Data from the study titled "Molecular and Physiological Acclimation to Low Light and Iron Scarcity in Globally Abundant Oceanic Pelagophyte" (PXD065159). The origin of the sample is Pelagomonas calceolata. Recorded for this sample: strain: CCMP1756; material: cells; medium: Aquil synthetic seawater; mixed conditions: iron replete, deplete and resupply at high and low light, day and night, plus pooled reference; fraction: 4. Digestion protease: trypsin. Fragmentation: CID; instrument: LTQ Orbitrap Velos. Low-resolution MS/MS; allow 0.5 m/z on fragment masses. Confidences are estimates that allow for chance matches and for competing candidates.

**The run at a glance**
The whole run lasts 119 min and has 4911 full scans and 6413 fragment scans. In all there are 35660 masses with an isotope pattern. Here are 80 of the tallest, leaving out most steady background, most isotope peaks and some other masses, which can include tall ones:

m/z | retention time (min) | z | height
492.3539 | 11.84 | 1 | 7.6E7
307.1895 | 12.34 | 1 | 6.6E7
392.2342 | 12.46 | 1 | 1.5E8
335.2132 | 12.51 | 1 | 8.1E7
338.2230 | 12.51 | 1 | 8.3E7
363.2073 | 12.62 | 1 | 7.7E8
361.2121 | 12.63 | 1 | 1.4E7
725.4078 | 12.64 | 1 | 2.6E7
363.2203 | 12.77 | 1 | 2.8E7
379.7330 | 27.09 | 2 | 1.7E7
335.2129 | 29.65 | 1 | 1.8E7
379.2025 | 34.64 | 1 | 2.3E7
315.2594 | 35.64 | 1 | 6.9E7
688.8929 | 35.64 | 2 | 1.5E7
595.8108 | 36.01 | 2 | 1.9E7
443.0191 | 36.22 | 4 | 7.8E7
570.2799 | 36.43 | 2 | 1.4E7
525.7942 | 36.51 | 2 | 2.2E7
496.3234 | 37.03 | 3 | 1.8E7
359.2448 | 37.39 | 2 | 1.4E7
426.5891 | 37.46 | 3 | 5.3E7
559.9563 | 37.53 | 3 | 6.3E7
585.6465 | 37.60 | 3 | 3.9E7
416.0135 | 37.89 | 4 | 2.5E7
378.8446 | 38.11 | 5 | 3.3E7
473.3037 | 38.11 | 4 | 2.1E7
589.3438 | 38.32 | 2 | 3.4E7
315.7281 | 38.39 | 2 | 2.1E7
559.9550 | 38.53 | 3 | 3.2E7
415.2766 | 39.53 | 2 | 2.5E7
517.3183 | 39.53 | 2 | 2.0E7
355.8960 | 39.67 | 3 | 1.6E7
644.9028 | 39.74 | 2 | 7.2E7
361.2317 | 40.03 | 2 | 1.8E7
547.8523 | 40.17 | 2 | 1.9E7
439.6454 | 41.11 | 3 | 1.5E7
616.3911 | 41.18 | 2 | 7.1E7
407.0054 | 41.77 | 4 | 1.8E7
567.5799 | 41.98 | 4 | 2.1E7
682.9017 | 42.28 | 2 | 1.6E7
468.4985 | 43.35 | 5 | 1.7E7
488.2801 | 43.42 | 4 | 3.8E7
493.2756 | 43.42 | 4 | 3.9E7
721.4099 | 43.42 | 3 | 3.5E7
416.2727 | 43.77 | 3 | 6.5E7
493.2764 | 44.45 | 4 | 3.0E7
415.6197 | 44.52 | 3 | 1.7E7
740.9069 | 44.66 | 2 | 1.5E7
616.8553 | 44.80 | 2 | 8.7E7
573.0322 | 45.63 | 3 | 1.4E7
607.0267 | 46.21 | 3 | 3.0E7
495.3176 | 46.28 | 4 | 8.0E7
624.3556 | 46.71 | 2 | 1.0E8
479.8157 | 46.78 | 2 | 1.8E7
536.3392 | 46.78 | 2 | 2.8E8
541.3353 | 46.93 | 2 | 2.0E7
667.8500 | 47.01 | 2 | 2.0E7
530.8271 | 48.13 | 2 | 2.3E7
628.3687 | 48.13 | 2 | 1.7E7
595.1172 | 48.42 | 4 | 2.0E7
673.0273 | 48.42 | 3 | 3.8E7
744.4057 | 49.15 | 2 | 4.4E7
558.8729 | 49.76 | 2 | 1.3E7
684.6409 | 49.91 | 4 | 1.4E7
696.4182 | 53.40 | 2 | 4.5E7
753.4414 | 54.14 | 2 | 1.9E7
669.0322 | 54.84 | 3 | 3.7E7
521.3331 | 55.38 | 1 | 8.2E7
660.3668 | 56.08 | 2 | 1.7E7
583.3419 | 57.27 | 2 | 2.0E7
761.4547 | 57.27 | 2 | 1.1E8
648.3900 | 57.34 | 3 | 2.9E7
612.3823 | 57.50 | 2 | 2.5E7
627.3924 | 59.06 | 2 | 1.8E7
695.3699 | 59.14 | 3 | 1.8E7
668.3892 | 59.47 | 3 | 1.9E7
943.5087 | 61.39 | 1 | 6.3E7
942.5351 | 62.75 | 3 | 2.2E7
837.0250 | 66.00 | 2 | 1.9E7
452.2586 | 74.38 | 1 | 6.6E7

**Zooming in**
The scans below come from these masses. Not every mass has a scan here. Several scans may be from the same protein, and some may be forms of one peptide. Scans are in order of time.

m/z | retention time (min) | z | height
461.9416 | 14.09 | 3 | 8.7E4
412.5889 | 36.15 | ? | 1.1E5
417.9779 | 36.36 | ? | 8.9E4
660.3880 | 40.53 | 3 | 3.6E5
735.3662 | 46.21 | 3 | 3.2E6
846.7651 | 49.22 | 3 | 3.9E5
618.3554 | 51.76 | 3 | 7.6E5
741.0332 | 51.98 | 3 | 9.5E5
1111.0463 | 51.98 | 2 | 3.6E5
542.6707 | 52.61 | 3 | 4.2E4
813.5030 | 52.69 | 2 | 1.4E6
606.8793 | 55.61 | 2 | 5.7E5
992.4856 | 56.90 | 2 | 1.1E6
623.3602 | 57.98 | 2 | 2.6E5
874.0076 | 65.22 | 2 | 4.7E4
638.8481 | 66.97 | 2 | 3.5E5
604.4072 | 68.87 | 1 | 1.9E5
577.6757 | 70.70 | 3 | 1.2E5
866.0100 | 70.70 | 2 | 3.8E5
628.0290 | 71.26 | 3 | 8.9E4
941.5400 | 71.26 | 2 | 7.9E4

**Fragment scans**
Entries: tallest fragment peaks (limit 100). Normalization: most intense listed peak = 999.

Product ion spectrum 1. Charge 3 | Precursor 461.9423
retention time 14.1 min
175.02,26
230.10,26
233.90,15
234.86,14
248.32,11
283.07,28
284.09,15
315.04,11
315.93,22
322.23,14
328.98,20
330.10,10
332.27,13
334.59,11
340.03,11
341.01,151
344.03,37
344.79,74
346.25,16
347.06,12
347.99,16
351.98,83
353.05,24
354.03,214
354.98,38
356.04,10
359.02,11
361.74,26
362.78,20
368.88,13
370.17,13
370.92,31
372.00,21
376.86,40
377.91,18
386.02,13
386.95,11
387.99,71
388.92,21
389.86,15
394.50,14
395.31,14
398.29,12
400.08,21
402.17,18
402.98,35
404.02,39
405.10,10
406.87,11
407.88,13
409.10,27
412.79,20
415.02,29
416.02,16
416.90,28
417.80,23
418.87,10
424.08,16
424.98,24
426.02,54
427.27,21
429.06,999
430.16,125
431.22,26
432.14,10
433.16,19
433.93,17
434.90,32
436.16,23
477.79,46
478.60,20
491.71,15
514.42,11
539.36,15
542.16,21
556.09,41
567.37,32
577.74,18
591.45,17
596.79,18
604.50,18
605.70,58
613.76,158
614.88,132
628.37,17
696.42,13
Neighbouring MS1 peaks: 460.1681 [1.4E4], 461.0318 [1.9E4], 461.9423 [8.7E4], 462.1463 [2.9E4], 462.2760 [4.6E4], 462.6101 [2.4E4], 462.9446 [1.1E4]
Peak labels: 175.02 = y1; 344.79 = y4^2+; 477.79 = y6^2+; 567.37 = b3
Assignment: [TMT6plex]-AEHEGK[TMT6plex]VR (confidence 0.80)

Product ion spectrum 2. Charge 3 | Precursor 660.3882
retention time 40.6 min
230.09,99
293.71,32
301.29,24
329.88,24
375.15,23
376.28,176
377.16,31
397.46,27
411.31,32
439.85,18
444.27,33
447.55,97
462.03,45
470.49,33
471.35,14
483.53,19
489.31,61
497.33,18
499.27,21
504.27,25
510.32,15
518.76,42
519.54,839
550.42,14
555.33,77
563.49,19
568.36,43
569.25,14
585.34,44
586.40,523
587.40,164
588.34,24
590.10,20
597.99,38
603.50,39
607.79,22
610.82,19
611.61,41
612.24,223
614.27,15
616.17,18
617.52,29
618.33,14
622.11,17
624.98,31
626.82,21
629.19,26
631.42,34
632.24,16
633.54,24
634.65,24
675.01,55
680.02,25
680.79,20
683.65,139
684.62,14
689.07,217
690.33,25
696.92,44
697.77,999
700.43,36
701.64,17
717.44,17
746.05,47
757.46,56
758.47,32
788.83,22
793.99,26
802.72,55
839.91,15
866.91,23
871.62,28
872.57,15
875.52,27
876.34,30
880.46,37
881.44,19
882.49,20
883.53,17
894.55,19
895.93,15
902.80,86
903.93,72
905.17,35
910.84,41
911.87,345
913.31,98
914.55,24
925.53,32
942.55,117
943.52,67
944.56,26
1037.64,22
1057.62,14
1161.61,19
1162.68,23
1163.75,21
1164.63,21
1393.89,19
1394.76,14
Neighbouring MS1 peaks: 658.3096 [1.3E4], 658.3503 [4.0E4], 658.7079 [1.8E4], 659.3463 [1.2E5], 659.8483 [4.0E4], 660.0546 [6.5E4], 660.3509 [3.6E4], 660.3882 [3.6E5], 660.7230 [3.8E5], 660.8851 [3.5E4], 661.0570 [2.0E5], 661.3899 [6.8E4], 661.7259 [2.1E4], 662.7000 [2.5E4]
Peak labels: 293.71 = y3^2+; 301.29 = b1; 376.28 = y1; 377.16 = y1 M+1; 411.31 = b3^2+; 489.31 = y2; 519.54 = b5^2+; 568.36 = y3-18; 569.25 = y3-18 M+1; 586.40 = y3; 587.40 = y3 M+1; 612.24 = b7^2+; 689.07 = b9-17^2+; 697.77 = b9^2+; 700.43 = y4; 746.05 = b10^2+; 757.46 = y5; 758.47 = y5 M+1; 871.62 = y6; 872.57 = y6 M+1; 925.53 = y7-17; 942.55 = y7; 943.52 = y7 M+1; 1037.64 = b5
Assignment: [TMT6plex]-AK[TMT6plex]YTDANGNPIK[TMT6plex] (confidence 0.99)

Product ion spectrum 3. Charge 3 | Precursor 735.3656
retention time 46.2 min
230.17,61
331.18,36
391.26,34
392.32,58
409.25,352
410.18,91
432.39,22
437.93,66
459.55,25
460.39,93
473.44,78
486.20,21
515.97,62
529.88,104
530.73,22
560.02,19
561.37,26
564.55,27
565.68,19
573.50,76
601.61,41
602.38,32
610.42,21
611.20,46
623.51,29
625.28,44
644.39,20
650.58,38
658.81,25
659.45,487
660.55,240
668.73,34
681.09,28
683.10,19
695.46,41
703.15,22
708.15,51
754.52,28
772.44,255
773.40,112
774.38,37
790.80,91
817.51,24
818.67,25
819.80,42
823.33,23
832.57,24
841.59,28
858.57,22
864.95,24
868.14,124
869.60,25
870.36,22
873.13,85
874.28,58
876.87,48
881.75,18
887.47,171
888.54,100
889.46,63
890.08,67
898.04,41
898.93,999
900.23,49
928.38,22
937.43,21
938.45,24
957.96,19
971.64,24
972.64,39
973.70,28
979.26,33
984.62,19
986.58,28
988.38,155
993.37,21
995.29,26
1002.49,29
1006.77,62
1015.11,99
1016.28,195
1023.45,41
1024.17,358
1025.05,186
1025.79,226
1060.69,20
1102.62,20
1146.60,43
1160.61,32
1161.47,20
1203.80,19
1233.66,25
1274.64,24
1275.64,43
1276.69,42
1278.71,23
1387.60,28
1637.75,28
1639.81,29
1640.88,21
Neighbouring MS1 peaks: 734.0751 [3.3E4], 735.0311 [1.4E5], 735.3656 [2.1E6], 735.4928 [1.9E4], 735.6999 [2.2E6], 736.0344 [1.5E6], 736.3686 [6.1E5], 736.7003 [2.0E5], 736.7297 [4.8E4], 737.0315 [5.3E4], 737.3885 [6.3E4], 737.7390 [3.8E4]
Peak labels: 331.18 = b1; 391.26 = y3-18; 409.25 = y3; 410.18 = y3 M+1; 432.39 = a2; 460.39 = b2; 529.88 = b6^2+; 625.28 = y5; 659.45 = b9^2+; 754.52 = y6-18; 772.44 = y6; 773.40 = y6 M+1; 790.80 = b11^2+; 817.51 = b3; 873.13 = y14^2+; 887.47 = y7; 888.54 = y7 M+1; 898.93 = b13^2+; 971.64 = b5; 1002.49 = y8; 1146.60 = y10; 1233.66 = y11; 1387.60 = y13
Assignment: [TMT6plex]-TEK[TMT6plex]GPSSGDDFTDFSR (confidence 0.99)

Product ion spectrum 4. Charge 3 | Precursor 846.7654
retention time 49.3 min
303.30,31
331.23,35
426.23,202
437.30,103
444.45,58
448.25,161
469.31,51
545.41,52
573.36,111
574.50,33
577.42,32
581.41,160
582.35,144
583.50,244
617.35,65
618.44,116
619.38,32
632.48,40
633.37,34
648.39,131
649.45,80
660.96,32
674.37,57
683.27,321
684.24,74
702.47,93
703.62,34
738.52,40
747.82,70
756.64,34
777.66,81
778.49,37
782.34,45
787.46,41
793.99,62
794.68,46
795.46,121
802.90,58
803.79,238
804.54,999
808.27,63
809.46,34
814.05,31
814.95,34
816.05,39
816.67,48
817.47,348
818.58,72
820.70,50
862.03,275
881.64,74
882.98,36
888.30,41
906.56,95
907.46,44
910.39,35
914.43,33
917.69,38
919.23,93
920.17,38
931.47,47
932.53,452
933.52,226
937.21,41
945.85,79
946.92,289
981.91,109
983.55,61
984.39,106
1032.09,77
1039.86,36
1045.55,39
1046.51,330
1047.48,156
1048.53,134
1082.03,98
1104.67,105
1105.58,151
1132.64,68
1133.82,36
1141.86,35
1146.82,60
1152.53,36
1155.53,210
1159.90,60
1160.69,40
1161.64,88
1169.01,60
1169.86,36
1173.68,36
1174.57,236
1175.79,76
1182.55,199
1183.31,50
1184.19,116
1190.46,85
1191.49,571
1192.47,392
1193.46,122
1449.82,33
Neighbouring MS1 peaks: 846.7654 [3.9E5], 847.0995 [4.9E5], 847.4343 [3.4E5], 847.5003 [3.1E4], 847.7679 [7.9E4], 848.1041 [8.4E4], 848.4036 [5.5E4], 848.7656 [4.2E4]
Peak labels: 303.30 = a1; 331.23 = b1; 444.45 = b2; 448.25 = y4; 545.41 = a3; 573.36 = b3; 574.50 = b3 M+1; 577.42 = y5; 632.48 = y9^2+; 648.39 = y6; 683.27 = y10^2+; 702.47 = b4; 703.62 = b4 M+1; 803.79 = y12^2+; 817.47 = b5; 818.58 = b5 M+1; 881.64 = b11^2+; 906.56 = y8; 907.46 = y8 M+1; 914.43 = b6-18; 919.23 = y14^2+; 932.53 = b6; 933.52 = b6 M+1; 981.91 = b13^2+; 983.55 = y15^2+; 1045.55 = b7; 1046.51 = b14^2+; 1082.03 = b15^2+; 1104.67 = y17^2+; 1174.57 = b8; 1182.55 = b17^2+
Assignment: [TMT6plex]-TLEEDDLETK[TMT6plex]EEAEATTR (confidence 0.99)

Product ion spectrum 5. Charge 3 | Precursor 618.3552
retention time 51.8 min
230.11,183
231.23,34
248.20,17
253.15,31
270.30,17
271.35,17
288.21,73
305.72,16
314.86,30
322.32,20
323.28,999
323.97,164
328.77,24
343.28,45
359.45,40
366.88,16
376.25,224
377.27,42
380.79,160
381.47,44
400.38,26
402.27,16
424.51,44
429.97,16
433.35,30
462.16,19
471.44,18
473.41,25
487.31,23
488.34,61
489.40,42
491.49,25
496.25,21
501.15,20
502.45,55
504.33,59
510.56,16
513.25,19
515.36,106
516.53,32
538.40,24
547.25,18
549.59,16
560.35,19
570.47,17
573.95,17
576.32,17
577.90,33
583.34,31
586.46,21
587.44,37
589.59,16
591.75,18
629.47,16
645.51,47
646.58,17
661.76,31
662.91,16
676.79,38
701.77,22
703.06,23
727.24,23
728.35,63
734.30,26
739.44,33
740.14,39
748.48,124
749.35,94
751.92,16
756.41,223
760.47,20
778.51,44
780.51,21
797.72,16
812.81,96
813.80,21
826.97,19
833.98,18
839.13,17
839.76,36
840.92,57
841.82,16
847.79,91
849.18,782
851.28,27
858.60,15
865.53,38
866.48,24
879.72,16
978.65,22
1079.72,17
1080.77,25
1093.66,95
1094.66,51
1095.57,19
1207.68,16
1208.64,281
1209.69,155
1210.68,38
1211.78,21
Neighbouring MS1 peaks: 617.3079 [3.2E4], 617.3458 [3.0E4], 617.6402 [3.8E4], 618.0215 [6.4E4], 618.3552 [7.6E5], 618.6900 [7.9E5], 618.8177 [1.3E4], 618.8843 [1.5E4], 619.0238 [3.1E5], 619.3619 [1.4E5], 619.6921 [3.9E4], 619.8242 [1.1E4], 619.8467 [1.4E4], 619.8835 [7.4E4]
Peak labels: 323.28 = y3^2+; 343.28 = b1; 376.25 = y1; 377.27 = y1 M+1; 380.79 = y4^2+; 400.38 = b2; 433.35 = b6^2+; 473.41 = a3; 515.36 = y2-17; 516.53 = y2-17 M+1; 587.44 = a4; 645.51 = y3; 646.58 = y3 M+1; 739.44 = b11^2+; 778.51 = b5; 865.53 = b6; 866.48 = b6 M+1; 978.65 = b7; 1093.66 = b8; 1094.66 = b8 M+1; 1208.64 = b9; 1209.69 = b9 M+1
Assignment: [TMT6plex]-LGTNYSLDDIRK[TMT6plex] (confidence 0.99)

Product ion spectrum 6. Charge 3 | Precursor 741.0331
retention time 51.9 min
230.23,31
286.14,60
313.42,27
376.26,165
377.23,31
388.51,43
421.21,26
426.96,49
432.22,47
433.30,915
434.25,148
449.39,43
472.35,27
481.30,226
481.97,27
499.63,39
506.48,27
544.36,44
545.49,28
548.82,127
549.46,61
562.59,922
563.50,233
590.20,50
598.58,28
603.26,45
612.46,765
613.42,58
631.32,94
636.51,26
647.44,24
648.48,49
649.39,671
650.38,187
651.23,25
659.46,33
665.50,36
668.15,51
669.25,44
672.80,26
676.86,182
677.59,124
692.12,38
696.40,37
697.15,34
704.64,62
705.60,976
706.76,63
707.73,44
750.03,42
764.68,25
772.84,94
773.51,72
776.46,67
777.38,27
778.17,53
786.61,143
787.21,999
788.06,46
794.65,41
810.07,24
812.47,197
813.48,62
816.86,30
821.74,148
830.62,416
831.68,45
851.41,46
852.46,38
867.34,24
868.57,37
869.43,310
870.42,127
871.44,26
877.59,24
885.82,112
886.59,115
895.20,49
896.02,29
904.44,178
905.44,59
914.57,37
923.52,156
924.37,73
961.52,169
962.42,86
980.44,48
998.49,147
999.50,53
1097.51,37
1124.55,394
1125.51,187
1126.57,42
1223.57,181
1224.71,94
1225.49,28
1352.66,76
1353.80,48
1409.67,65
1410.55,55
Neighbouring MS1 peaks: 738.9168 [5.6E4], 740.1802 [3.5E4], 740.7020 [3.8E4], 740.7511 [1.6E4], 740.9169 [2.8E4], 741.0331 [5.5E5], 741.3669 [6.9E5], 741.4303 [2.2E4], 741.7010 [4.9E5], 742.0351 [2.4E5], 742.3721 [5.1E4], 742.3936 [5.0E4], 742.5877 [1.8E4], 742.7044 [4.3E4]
Peak labels: 376.26 = y1; 377.23 = y1 M+1; 433.30 = y2; 434.25 = y2 M+1; 481.30 = b8^2+; 544.36 = y3-18; 549.46 = y8^2+; 562.59 = b9^2+ or y3; 612.46 = b10^2+; 649.39 = y4; 650.38 = y4 M+1; 659.46 = y10^2+; 676.86 = b11^2+; 705.60 = b12^2+; 776.46 = b6; 777.38 = b6 M+1; 787.21 = b13^2+; 812.47 = y5; 813.48 = y5 M+1; 830.62 = b14^2+; 851.41 = y6-18; 869.43 = y6; 870.42 = y6 M+1; 885.82 = b15-18^2+; 904.44 = b7; 905.44 = b7 M+1; 923.52 = b16^2+; 961.52 = b8; 962.42 = b8 M+1; 998.49 = y7; 999.50 = y7 M+1; 1097.51 = y8; 1124.55 = b9; 1125.51 = b9 M+1; 1223.57 = b10; 1224.71 = b10 M+1; 1352.66 = b11; 1353.80 = b11 M+1; 1409.67 = b12; 1410.55 = b12 M+1
Assignment: [TMT6plex]-GTAMDAQGYVEGYSEGK[TMT6plex] (confidence 0.99)

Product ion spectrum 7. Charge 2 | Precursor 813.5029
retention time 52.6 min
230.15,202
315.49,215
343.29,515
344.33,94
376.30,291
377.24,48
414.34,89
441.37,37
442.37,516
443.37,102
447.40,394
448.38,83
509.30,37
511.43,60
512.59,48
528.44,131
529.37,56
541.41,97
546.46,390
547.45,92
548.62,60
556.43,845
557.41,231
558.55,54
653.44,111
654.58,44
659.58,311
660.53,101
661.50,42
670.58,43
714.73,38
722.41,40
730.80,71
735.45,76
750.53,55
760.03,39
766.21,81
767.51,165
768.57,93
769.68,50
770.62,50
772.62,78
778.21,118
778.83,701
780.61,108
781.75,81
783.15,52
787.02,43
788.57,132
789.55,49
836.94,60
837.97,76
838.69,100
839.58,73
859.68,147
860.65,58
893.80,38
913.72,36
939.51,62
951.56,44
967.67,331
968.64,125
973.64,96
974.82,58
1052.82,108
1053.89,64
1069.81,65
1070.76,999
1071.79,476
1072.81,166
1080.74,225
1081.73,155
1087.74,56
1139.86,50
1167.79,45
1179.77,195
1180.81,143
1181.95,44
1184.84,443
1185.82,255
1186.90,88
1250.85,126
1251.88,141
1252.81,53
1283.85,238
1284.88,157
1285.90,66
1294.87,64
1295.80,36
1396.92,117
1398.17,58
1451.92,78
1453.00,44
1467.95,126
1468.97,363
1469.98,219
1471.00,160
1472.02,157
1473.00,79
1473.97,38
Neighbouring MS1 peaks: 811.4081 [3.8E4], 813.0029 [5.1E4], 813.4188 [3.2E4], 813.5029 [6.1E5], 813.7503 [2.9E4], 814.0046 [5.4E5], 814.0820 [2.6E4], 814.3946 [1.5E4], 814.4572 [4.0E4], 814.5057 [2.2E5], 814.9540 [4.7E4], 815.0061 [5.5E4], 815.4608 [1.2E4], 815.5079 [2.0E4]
Peak labels: 343.29 = b1; 376.30 = y1; 377.24 = y1 M+1; 414.34 = a2; 442.37 = b2; 443.37 = b2 M+1; 447.40 = y2; 448.38 = y2 M+1; 528.44 = a3 or y3-18; 546.46 = y3; 547.45 = y3 M+1; 556.43 = b3; 557.41 = b3 M+1; 653.44 = b4; 654.58 = b4 M+1; 659.58 = y4; 660.53 = y4 M+1; 750.53 = b5-17; 767.51 = b5; 768.57 = b5 M+1; 770.62 = y5-18; 788.57 = y5; 789.55 = y5 M+1; 838.69 = b6; 859.68 = y6; 860.65 = y6 M+1; 967.67 = b7; 968.64 = b7 M+1; 973.64 = y7; 974.82 = y7 M+1; 1070.76 = y8; 1071.79 = y8 M+1; 1080.74 = b8; 1081.73 = b8 M+1; 1167.79 = y9-17; 1179.77 = b9; 1180.81 = b9 M+1; 1184.84 = y9; 1185.82 = y9 M+1; 1250.85 = b10; 1283.85 = y10; 1284.88 = y10 M+1
Assignment: [TMT6plex]-LVNPNAEIVAK[TMT6plex] (confidence 0.99)

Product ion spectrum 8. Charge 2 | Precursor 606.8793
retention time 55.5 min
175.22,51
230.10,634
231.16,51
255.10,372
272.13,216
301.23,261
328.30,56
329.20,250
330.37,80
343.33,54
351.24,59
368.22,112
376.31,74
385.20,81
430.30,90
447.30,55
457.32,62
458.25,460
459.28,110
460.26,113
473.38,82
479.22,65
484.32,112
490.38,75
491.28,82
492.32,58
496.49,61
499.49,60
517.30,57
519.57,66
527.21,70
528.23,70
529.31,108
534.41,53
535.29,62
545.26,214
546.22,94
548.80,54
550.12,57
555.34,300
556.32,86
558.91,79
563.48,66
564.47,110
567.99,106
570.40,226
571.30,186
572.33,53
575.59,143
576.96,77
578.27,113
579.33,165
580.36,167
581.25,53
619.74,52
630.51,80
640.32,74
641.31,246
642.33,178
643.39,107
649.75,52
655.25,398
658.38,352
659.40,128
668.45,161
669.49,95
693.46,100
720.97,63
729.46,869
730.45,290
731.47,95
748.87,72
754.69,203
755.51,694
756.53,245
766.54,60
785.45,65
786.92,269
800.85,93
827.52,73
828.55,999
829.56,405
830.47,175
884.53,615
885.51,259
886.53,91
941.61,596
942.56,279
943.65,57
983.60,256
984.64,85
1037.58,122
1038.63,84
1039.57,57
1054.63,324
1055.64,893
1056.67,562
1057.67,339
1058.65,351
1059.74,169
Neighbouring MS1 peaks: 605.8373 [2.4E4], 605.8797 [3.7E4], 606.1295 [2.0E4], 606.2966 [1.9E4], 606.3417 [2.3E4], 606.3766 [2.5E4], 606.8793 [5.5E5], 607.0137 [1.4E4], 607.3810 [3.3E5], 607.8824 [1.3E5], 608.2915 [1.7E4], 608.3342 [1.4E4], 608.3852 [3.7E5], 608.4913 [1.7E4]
Peak labels: 175.22 = y1; 272.13 = y2; 301.23 = a1; 329.20 = b1; 368.22 = y3-17; 385.20 = y3; 430.30 = a2; 458.25 = b2; 459.28 = b2 M+1; 484.32 = y4; 517.30 = a3; 527.21 = b3-18; 545.26 = b3; 546.22 = b3 M+1; 555.34 = y5; 556.32 = y5 M+1; 640.32 = b4-18; 658.38 = b4; 659.40 = b4 M+1; 668.45 = y6; 729.46 = b5; 730.45 = b5 M+1; 755.51 = y7; 756.53 = y7 M+1; 828.55 = b6; 829.56 = b6 M+1; 884.53 = y8; 885.51 = y8 M+1; 941.61 = b7; 942.56 = b7 M+1
Assignment: [TMT6plex]-VESLAVLPR (confidence 0.99)

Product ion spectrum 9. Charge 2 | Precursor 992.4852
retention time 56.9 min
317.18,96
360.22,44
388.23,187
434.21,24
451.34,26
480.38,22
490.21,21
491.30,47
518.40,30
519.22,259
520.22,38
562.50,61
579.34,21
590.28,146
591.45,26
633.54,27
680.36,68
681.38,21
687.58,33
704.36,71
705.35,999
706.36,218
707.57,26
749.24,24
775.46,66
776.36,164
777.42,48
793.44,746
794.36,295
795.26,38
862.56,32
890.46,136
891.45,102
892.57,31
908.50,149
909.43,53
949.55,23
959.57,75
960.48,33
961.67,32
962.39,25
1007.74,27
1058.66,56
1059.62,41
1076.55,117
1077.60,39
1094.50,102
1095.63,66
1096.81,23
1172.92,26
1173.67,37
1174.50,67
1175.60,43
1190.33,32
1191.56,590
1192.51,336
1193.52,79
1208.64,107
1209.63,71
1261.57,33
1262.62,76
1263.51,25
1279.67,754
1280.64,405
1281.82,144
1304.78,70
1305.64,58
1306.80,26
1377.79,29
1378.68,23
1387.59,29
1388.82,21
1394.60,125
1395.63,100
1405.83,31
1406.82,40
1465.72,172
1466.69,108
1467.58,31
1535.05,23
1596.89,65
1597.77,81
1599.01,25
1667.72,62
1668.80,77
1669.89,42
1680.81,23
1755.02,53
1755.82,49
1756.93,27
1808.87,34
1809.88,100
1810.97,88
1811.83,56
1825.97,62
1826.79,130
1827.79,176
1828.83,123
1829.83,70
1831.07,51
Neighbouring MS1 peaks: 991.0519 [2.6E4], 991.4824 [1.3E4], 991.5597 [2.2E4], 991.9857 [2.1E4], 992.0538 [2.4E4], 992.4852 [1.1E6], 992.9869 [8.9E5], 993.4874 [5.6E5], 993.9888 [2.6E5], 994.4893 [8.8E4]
Peak labels: 317.18 = b1; 360.22 = a2; 388.23 = b2; 434.21 = y3-17; 451.34 = y3; 491.30 = a3; 519.22 = b3; 520.22 = b3 M+1; 579.34 = y4; 590.28 = b4; 591.45 = b4 M+1; 680.36 = y5; 681.38 = y5 M+1; 705.35 = b5; 706.36 = b5 M+1; 775.46 = y6-18; 776.36 = b6; 777.42 = b6 M+1; 793.44 = y6; 794.36 = y6 M+1; 890.46 = b7; 908.50 = y7; 909.43 = y7 M+1; 1076.55 = b9; 1094.50 = y9; 1095.63 = y9 M+1; 1174.50 = b10-17; 1175.60 = b10-17 M+1; 1191.56 = b10; 1192.51 = b10 M+1; 1208.64 = y10; 1209.63 = y10 M+1; 1261.57 = y11-18; 1262.62 = y11-17; 1263.51 = y11-17 M+1; 1279.67 = y11; 1280.64 = y11 M+1; 1304.78 = b11; 1305.64 = b11 M+1; 1387.59 = b12-18; 1394.60 = y12; 1395.63 = y12 M+1; 1405.83 = b12; 1465.72 = y13; 1466.69 = y13 M+1; 1667.72 = y15; 1668.80 = y15 M+1; 1680.81 = b14; 1809.88 = b15; 1810.97 = b15 M+1
Assignment: [TMT6plex]-SAMADANSVDLTQFER (confidence 0.99)

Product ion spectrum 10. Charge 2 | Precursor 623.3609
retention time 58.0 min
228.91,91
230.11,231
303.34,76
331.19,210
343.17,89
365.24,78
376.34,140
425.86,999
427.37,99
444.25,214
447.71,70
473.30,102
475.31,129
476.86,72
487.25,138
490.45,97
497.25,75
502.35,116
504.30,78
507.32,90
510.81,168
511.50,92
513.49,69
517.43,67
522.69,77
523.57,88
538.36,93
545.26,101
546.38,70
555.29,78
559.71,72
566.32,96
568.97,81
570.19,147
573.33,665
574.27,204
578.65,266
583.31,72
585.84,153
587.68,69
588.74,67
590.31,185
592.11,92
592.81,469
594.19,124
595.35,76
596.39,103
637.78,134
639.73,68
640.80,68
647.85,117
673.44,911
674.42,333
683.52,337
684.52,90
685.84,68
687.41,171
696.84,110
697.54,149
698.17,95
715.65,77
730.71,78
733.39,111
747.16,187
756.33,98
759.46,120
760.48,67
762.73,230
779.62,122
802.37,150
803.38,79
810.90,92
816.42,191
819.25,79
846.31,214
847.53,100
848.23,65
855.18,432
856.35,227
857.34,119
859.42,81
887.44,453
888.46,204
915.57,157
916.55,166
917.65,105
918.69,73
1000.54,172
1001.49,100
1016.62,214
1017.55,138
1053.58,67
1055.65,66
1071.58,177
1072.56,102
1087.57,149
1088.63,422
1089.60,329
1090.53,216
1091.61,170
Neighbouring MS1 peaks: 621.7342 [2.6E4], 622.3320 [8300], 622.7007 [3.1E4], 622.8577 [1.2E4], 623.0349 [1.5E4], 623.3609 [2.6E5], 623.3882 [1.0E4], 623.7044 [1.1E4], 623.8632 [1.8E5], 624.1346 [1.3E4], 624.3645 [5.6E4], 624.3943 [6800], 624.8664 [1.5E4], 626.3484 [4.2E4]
Peak labels: 303.34 = a1; 331.19 = b1; 444.25 = b2; 487.25 = y5; 545.26 = a3; 555.29 = b3-18; 573.33 = b3; 574.27 = b3 M+1; 673.44 = y6; 674.42 = y6 M+1; 759.46 = b4; 760.48 = b4 M+1; 802.37 = y7; 803.38 = y7 M+1; 816.42 = b5; 887.44 = b6; 888.46 = b6 M+1; 915.57 = y8; 1000.54 = b7; 1001.49 = b7 M+1; 1053.58 = b8-18; 1071.58 = b8; 1072.56 = b8 M+1
Assignment: [TMT6plex]-TLEWGALAR (confidence 0.99)

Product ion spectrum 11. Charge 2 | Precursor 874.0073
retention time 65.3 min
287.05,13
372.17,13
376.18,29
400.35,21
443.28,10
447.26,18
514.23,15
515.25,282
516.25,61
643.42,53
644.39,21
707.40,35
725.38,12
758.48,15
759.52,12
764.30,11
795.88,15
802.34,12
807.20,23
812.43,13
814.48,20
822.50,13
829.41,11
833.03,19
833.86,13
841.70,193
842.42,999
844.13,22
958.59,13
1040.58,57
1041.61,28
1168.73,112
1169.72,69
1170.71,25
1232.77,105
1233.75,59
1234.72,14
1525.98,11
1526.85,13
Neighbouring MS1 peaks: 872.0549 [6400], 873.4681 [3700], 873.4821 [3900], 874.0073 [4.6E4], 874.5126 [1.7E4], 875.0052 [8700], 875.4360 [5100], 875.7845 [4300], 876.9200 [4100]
Peak labels: 376.18 = y1; 400.35 = b2; 447.26 = y2; 515.25 = b3; 516.25 = b3 M+1; 725.38 = b5; 812.43 = b6; 822.50 = y5; 1040.58 = b8; 1041.61 = b8 M+1; 1232.77 = y9; 1233.75 = y9 M+1
Assignment: [TMT6plex]-GIDPLSLDM[Oxidation]LAK[TMT6plex] (confidence 0.99)

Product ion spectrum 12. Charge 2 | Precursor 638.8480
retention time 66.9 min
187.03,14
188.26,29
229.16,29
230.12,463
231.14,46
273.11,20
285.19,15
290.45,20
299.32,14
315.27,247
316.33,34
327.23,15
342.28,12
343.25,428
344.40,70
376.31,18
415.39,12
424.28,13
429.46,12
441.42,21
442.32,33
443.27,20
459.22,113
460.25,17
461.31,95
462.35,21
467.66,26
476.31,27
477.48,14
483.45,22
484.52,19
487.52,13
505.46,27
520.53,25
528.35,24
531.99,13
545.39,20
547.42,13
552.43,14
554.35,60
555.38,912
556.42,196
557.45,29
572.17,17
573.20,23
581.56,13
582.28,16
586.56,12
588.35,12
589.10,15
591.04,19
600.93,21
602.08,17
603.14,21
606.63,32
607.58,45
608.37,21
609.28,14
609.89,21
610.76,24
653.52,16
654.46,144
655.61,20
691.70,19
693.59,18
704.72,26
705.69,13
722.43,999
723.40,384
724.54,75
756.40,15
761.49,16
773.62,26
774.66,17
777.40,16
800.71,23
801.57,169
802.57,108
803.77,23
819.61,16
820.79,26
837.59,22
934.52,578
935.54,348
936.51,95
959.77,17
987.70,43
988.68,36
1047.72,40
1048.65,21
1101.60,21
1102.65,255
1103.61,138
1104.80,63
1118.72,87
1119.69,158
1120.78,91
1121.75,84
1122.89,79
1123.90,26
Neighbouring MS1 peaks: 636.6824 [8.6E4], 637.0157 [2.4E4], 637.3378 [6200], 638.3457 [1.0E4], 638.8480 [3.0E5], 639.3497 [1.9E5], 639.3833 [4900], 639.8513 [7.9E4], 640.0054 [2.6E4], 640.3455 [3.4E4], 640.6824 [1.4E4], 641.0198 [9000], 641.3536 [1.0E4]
Peak labels: 315.27 = a1; 343.25 = b1; 459.22 = y3-17; 460.25 = y3-17 M+1; 476.31 = y3; 555.38 = b3; 556.42 = b3 M+1; 654.46 = b4; 655.61 = b4 M+1; 722.43 = y5; 723.40 = y5 M+1; 801.57 = b5; 802.57 = b5 M+1; 837.59 = y6; 934.52 = y7; 935.54 = y7 M+1; 987.70 = b6; 1102.65 = b7; 1103.61 = b7 M+1
Assignment: [TMT6plex]-LPDVFWDR (confidence 0.99)

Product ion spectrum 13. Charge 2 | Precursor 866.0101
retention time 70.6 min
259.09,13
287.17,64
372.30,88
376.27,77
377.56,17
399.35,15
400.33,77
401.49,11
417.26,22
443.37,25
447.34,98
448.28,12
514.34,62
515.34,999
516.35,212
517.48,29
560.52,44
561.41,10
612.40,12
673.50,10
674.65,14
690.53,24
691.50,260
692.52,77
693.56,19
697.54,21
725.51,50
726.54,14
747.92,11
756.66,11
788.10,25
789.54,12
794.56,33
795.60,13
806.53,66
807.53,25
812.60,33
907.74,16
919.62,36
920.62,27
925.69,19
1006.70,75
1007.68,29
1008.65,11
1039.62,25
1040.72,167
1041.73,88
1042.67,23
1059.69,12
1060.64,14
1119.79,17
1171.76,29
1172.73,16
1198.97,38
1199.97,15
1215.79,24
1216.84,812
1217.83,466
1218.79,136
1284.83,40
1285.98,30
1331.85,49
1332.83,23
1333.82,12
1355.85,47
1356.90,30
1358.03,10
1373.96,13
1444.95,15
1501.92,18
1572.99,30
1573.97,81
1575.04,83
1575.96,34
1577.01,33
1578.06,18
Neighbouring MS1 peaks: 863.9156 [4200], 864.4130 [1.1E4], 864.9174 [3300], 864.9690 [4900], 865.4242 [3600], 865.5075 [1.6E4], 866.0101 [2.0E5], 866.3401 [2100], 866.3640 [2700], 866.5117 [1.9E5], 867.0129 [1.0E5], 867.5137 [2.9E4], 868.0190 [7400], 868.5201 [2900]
Compared with scan 11, the neutral mass is about 15.99 Da lighter. Recurring here: scan 11's b2, b3, b5, b6, b8, y1 and y2. Shifted by that mass: scan 11's y5 to 806.53, y9 to 1216.84.
Peak labels: 287.17 = b1; 372.30 = a2; 376.27 = y1; 400.33 = b2; 401.49 = b2 M+1; 447.34 = y2; 448.28 = y2 M+1; 515.34 = b3; 516.35 = b3 M+1; 691.50 = y4; 692.52 = y4 M+1; 697.54 = a5; 725.51 = b5; 726.54 = b5 M+1; 794.56 = b6-18; 795.60 = b6-18 M+1; 806.53 = y5; 807.53 = y5 M+1; 812.60 = b6; 919.62 = y6; 1006.70 = y7; 1007.68 = y7 M+1; 1040.72 = b8; 1041.73 = b8 M+1; 1171.76 = b9; 1172.73 = b9 M+1; 1216.84 = y9; 1217.83 = y9 M+1; 1284.83 = b10; 1285.98 = b10 M+1; 1331.85 = y10; 1332.83 = y10 M+1; 1355.85 = b11; 1356.90 = b11 M+1
Assignment: [TMT6plex]-GIDPLSLDMLAK[TMT6plex] (confidence 0.99)

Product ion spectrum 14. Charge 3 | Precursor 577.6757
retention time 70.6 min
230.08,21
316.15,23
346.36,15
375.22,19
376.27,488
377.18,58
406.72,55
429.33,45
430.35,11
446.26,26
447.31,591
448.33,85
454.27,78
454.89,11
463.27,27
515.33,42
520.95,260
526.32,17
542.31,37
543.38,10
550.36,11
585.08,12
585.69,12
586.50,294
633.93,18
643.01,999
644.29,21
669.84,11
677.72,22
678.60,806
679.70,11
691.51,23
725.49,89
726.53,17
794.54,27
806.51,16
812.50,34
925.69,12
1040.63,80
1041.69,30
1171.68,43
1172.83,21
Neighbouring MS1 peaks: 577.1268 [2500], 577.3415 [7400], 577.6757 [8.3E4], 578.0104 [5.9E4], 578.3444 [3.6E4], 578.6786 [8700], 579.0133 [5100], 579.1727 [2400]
The same neutral mass as scan 13, at another charge and at about the same time. The peaks in common include that scan's b5, b6, b8, b9, y1, y2, y4 and y5.
Peak labels: 376.27 = y1; 377.18 = y1 M+1; 406.72 = b6^2+; 429.33 = y2-18; 430.35 = y2-18 M+1; 447.31 = y2; 448.33 = y2 M+1; 454.27 = b7-18^2+; 463.27 = b7^2+; 515.33 = b3; 520.95 = b8^2+; 586.50 = b9^2+; 643.01 = b10^2+; 678.60 = b11^2+; 691.51 = y4; 725.49 = b5; 726.53 = b5 M+1; 794.54 = b6-18; 806.51 = y5; 812.50 = b6; 1040.63 = b8; 1041.69 = b8 M+1; 1171.68 = b9; 1172.83 = b9 M+1
Assignment: [TMT6plex]-GIDPLSLDMLAK[TMT6plex] (confidence 0.99)

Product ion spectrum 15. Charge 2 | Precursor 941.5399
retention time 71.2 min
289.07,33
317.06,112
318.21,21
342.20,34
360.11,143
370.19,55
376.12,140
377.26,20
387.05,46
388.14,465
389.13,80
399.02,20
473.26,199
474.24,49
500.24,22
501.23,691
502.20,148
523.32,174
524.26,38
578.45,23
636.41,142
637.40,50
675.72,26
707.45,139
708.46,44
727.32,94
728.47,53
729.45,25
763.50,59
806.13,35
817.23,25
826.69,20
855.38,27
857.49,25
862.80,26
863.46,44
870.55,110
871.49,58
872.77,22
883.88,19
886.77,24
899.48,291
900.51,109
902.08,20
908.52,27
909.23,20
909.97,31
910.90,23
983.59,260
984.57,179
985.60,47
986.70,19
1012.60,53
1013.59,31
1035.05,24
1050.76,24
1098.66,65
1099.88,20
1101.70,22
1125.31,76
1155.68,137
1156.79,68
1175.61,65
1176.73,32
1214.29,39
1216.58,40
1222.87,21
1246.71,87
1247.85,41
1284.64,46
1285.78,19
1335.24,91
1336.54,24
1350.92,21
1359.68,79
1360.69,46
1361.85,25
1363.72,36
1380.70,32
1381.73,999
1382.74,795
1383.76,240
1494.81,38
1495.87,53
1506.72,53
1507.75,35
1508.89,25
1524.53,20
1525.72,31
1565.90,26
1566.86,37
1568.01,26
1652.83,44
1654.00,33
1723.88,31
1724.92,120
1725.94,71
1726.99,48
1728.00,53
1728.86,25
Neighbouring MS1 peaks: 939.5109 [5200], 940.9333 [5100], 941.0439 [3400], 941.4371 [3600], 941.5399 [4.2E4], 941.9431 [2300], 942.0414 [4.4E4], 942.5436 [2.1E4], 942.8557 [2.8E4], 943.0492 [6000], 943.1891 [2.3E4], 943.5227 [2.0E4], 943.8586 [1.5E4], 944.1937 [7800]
Peak labels: 317.06 = b1; 360.11 = a2; 370.19 = b2-18; 376.12 = y1; 377.26 = y1 M+1; 388.14 = b2; 389.13 = b2 M+1; 473.26 = a3; 501.23 = b3; 502.20 = b3 M+1; 523.32 = y2; 524.26 = y2 M+1; 578.45 = y8^2+; 636.41 = y3; 637.40 = y3 M+1; 707.45 = y4; 708.46 = y4 M+1; 727.32 = b5; 728.47 = b5 M+1; 870.55 = y5; 899.48 = b7; 900.51 = b7 M+1; 983.59 = y6; 984.57 = y6 M+1; 1012.60 = b8; 1013.59 = b8 M+1; 1098.66 = y7; 1155.68 = y8; 1156.79 = y8 M+1; 1175.61 = b9; 1176.73 = b9 M+1; 1246.71 = b10; 1247.85 = b10 M+1; 1284.64 = y9; 1285.78 = y9 M+1; 1359.68 = b11; 1360.69 = b11 M+1; 1363.72 = y10-18; 1381.73 = y10; 1382.74 = y10 M+1; 1494.81 = y11; 1506.72 = b12; 1507.75 = b12 M+1; 1565.90 = y12
Assignment: [TMT6plex]-SAIPEGDLYALFK[TMT6plex] (confidence 0.99)

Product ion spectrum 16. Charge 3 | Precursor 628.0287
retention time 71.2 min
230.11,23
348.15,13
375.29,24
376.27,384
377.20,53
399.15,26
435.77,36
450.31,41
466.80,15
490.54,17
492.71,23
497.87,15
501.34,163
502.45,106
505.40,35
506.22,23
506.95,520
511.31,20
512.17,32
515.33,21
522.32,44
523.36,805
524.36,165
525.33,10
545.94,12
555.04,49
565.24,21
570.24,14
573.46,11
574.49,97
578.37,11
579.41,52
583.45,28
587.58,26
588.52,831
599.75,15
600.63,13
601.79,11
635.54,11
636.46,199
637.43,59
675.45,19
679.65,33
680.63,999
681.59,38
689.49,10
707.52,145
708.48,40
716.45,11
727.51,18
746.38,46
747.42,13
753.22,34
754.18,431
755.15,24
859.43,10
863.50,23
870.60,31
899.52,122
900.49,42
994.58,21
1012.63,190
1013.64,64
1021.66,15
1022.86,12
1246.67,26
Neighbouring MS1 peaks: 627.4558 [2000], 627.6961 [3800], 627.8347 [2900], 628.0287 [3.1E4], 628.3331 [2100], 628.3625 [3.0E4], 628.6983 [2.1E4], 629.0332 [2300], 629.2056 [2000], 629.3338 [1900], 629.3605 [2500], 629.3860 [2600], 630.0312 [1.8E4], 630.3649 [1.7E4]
Same neutral mass as scan 15, at another charge and at about the same time. The peaks in common include that scan's b7, b8, b10, y1, y2, y3, y4 and y5.
Peak labels: 376.27 = y1; 377.20 = y1 M+1; 435.77 = y5^2+; 450.31 = b7^2+; 501.34 = b3; 505.40 = y2-18; 506.95 = b8^2+; 523.36 = y2; 524.36 = y2 M+1; 579.41 = b9-18^2+; 588.52 = b9^2+; 636.46 = y3; 637.43 = y3 M+1; 680.63 = b11^2+; 707.52 = y4; 708.48 = y4 M+1; 754.18 = b12^2+; 870.60 = y5; 899.52 = b7; 900.49 = b7 M+1; 994.58 = b8-18; 1012.63 = b8; 1013.64 = b8 M+1; 1246.67 = b10
Assignment: [TMT6plex]-SAIPEGDLYALFK[TMT6plex] (confidence 0.99)

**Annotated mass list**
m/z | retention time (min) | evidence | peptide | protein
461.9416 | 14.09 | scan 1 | [TMT6plex]-AEHEGK[TMT6plex]VR (uncertain) | Gfo/Idh/MocA-like oxidoreductase N-terminal domain-containing protein (A0A7S3ZN78), if the peptide is right
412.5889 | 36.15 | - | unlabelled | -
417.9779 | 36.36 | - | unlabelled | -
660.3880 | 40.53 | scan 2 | [TMT6plex]-AK[TMT6plex]YTDANGNPIK[TMT6plex] | HMG box domain-containing protein (A0A8J2WYT3)
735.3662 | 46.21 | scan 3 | [TMT6plex]-TEK[TMT6plex]GPSSGDDFTDFSR | Gfo/Idh/MocA-like oxidoreductase N-terminal domain-containing protein (A0A7S3ZN78)
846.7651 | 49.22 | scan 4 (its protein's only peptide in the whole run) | [TMT6plex]-TLEEDDLETK[TMT6plex]EEAEATTR | Chromatin-remodeling complex ATPase chain (A0A8J2SW57) (rests on one peptide)
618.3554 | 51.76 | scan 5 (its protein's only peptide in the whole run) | [TMT6plex]-LGTNYSLDDIRK[TMT6plex] | Arf-GAP domain-containing protein (A0A8J2S6Q3) (rests on one peptide)
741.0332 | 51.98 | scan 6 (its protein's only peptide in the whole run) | [TMT6plex]-GTAMDAQGYVEGYSEGK[TMT6plex] | Tyrosinase copper-binding domain-containing protein (A0A8J2SFI9) (rests on one peptide)
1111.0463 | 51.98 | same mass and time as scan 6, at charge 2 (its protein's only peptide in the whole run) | [TMT6plex]-GTAMDAQGYVEGYSEGK[TMT6plex] | Tyrosinase copper-binding domain-containing protein (A0A8J2SFI9) (rests on one peptide)
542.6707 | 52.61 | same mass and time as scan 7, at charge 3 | [TMT6plex]-LVNPNAEIVAK[TMT6plex] | CCT-zeta (A0A8J2SSU4)
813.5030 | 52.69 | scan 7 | [TMT6plex]-LVNPNAEIVAK[TMT6plex] | CCT-zeta (A0A8J2SSU4)
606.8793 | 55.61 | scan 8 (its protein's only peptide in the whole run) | [TMT6plex]-VESLAVLPR | Arginine biosynthesis bifunctional protein ArgJ, mitochondrial (A0A8J2SIR1) (rests on one peptide)
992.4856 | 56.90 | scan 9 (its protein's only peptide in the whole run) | [TMT6plex]-SAMADANSVDLTQFER | Peptidase M1 leukotriene A4 hydrolase/aminopeptidase C-terminal domain-containing protein (A0A7S3ZQH5) (rests on one peptide)
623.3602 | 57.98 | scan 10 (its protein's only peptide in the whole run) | [TMT6plex]-TLEWGALAR | DUF1995 domain-containing protein (A0A8J2SYR0) (rests on one peptide)
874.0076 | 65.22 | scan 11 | [TMT6plex]-GIDPLSLDM[Oxidation]LAK[TMT6plex] | CCT-zeta (A0A8J2SSU4)
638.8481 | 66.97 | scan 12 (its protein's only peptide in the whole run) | [TMT6plex]-LPDVFWDR | peptide-methionine (S)-S-oxide reductase (A0A7S3ZY13) (rests on one peptide)
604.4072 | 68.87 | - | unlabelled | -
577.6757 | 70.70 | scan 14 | [TMT6plex]-GIDPLSLDMLAK[TMT6plex] | CCT-zeta (A0A8J2SSU4)
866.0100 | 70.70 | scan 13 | [TMT6plex]-GIDPLSLDMLAK[TMT6plex] | CCT-zeta (A0A8J2SSU4)
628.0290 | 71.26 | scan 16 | [TMT6plex]-SAIPEGDLYALFK[TMT6plex] | AAA+ ATPase domain-containing protein (A0A8J2SXQ2)
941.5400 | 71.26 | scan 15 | [TMT6plex]-SAIPEGDLYALFK[TMT6plex] | AAA+ ATPase domain-containing protein (A0A8J2SXQ2)

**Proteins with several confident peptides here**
- Scans 7, 11, 13 and 14: 2 peptides of CCT-zeta (PECAL_3P24470, A0A8J2SSU4). These scans cover residues 7-17 and 328-339 of its 576 residues.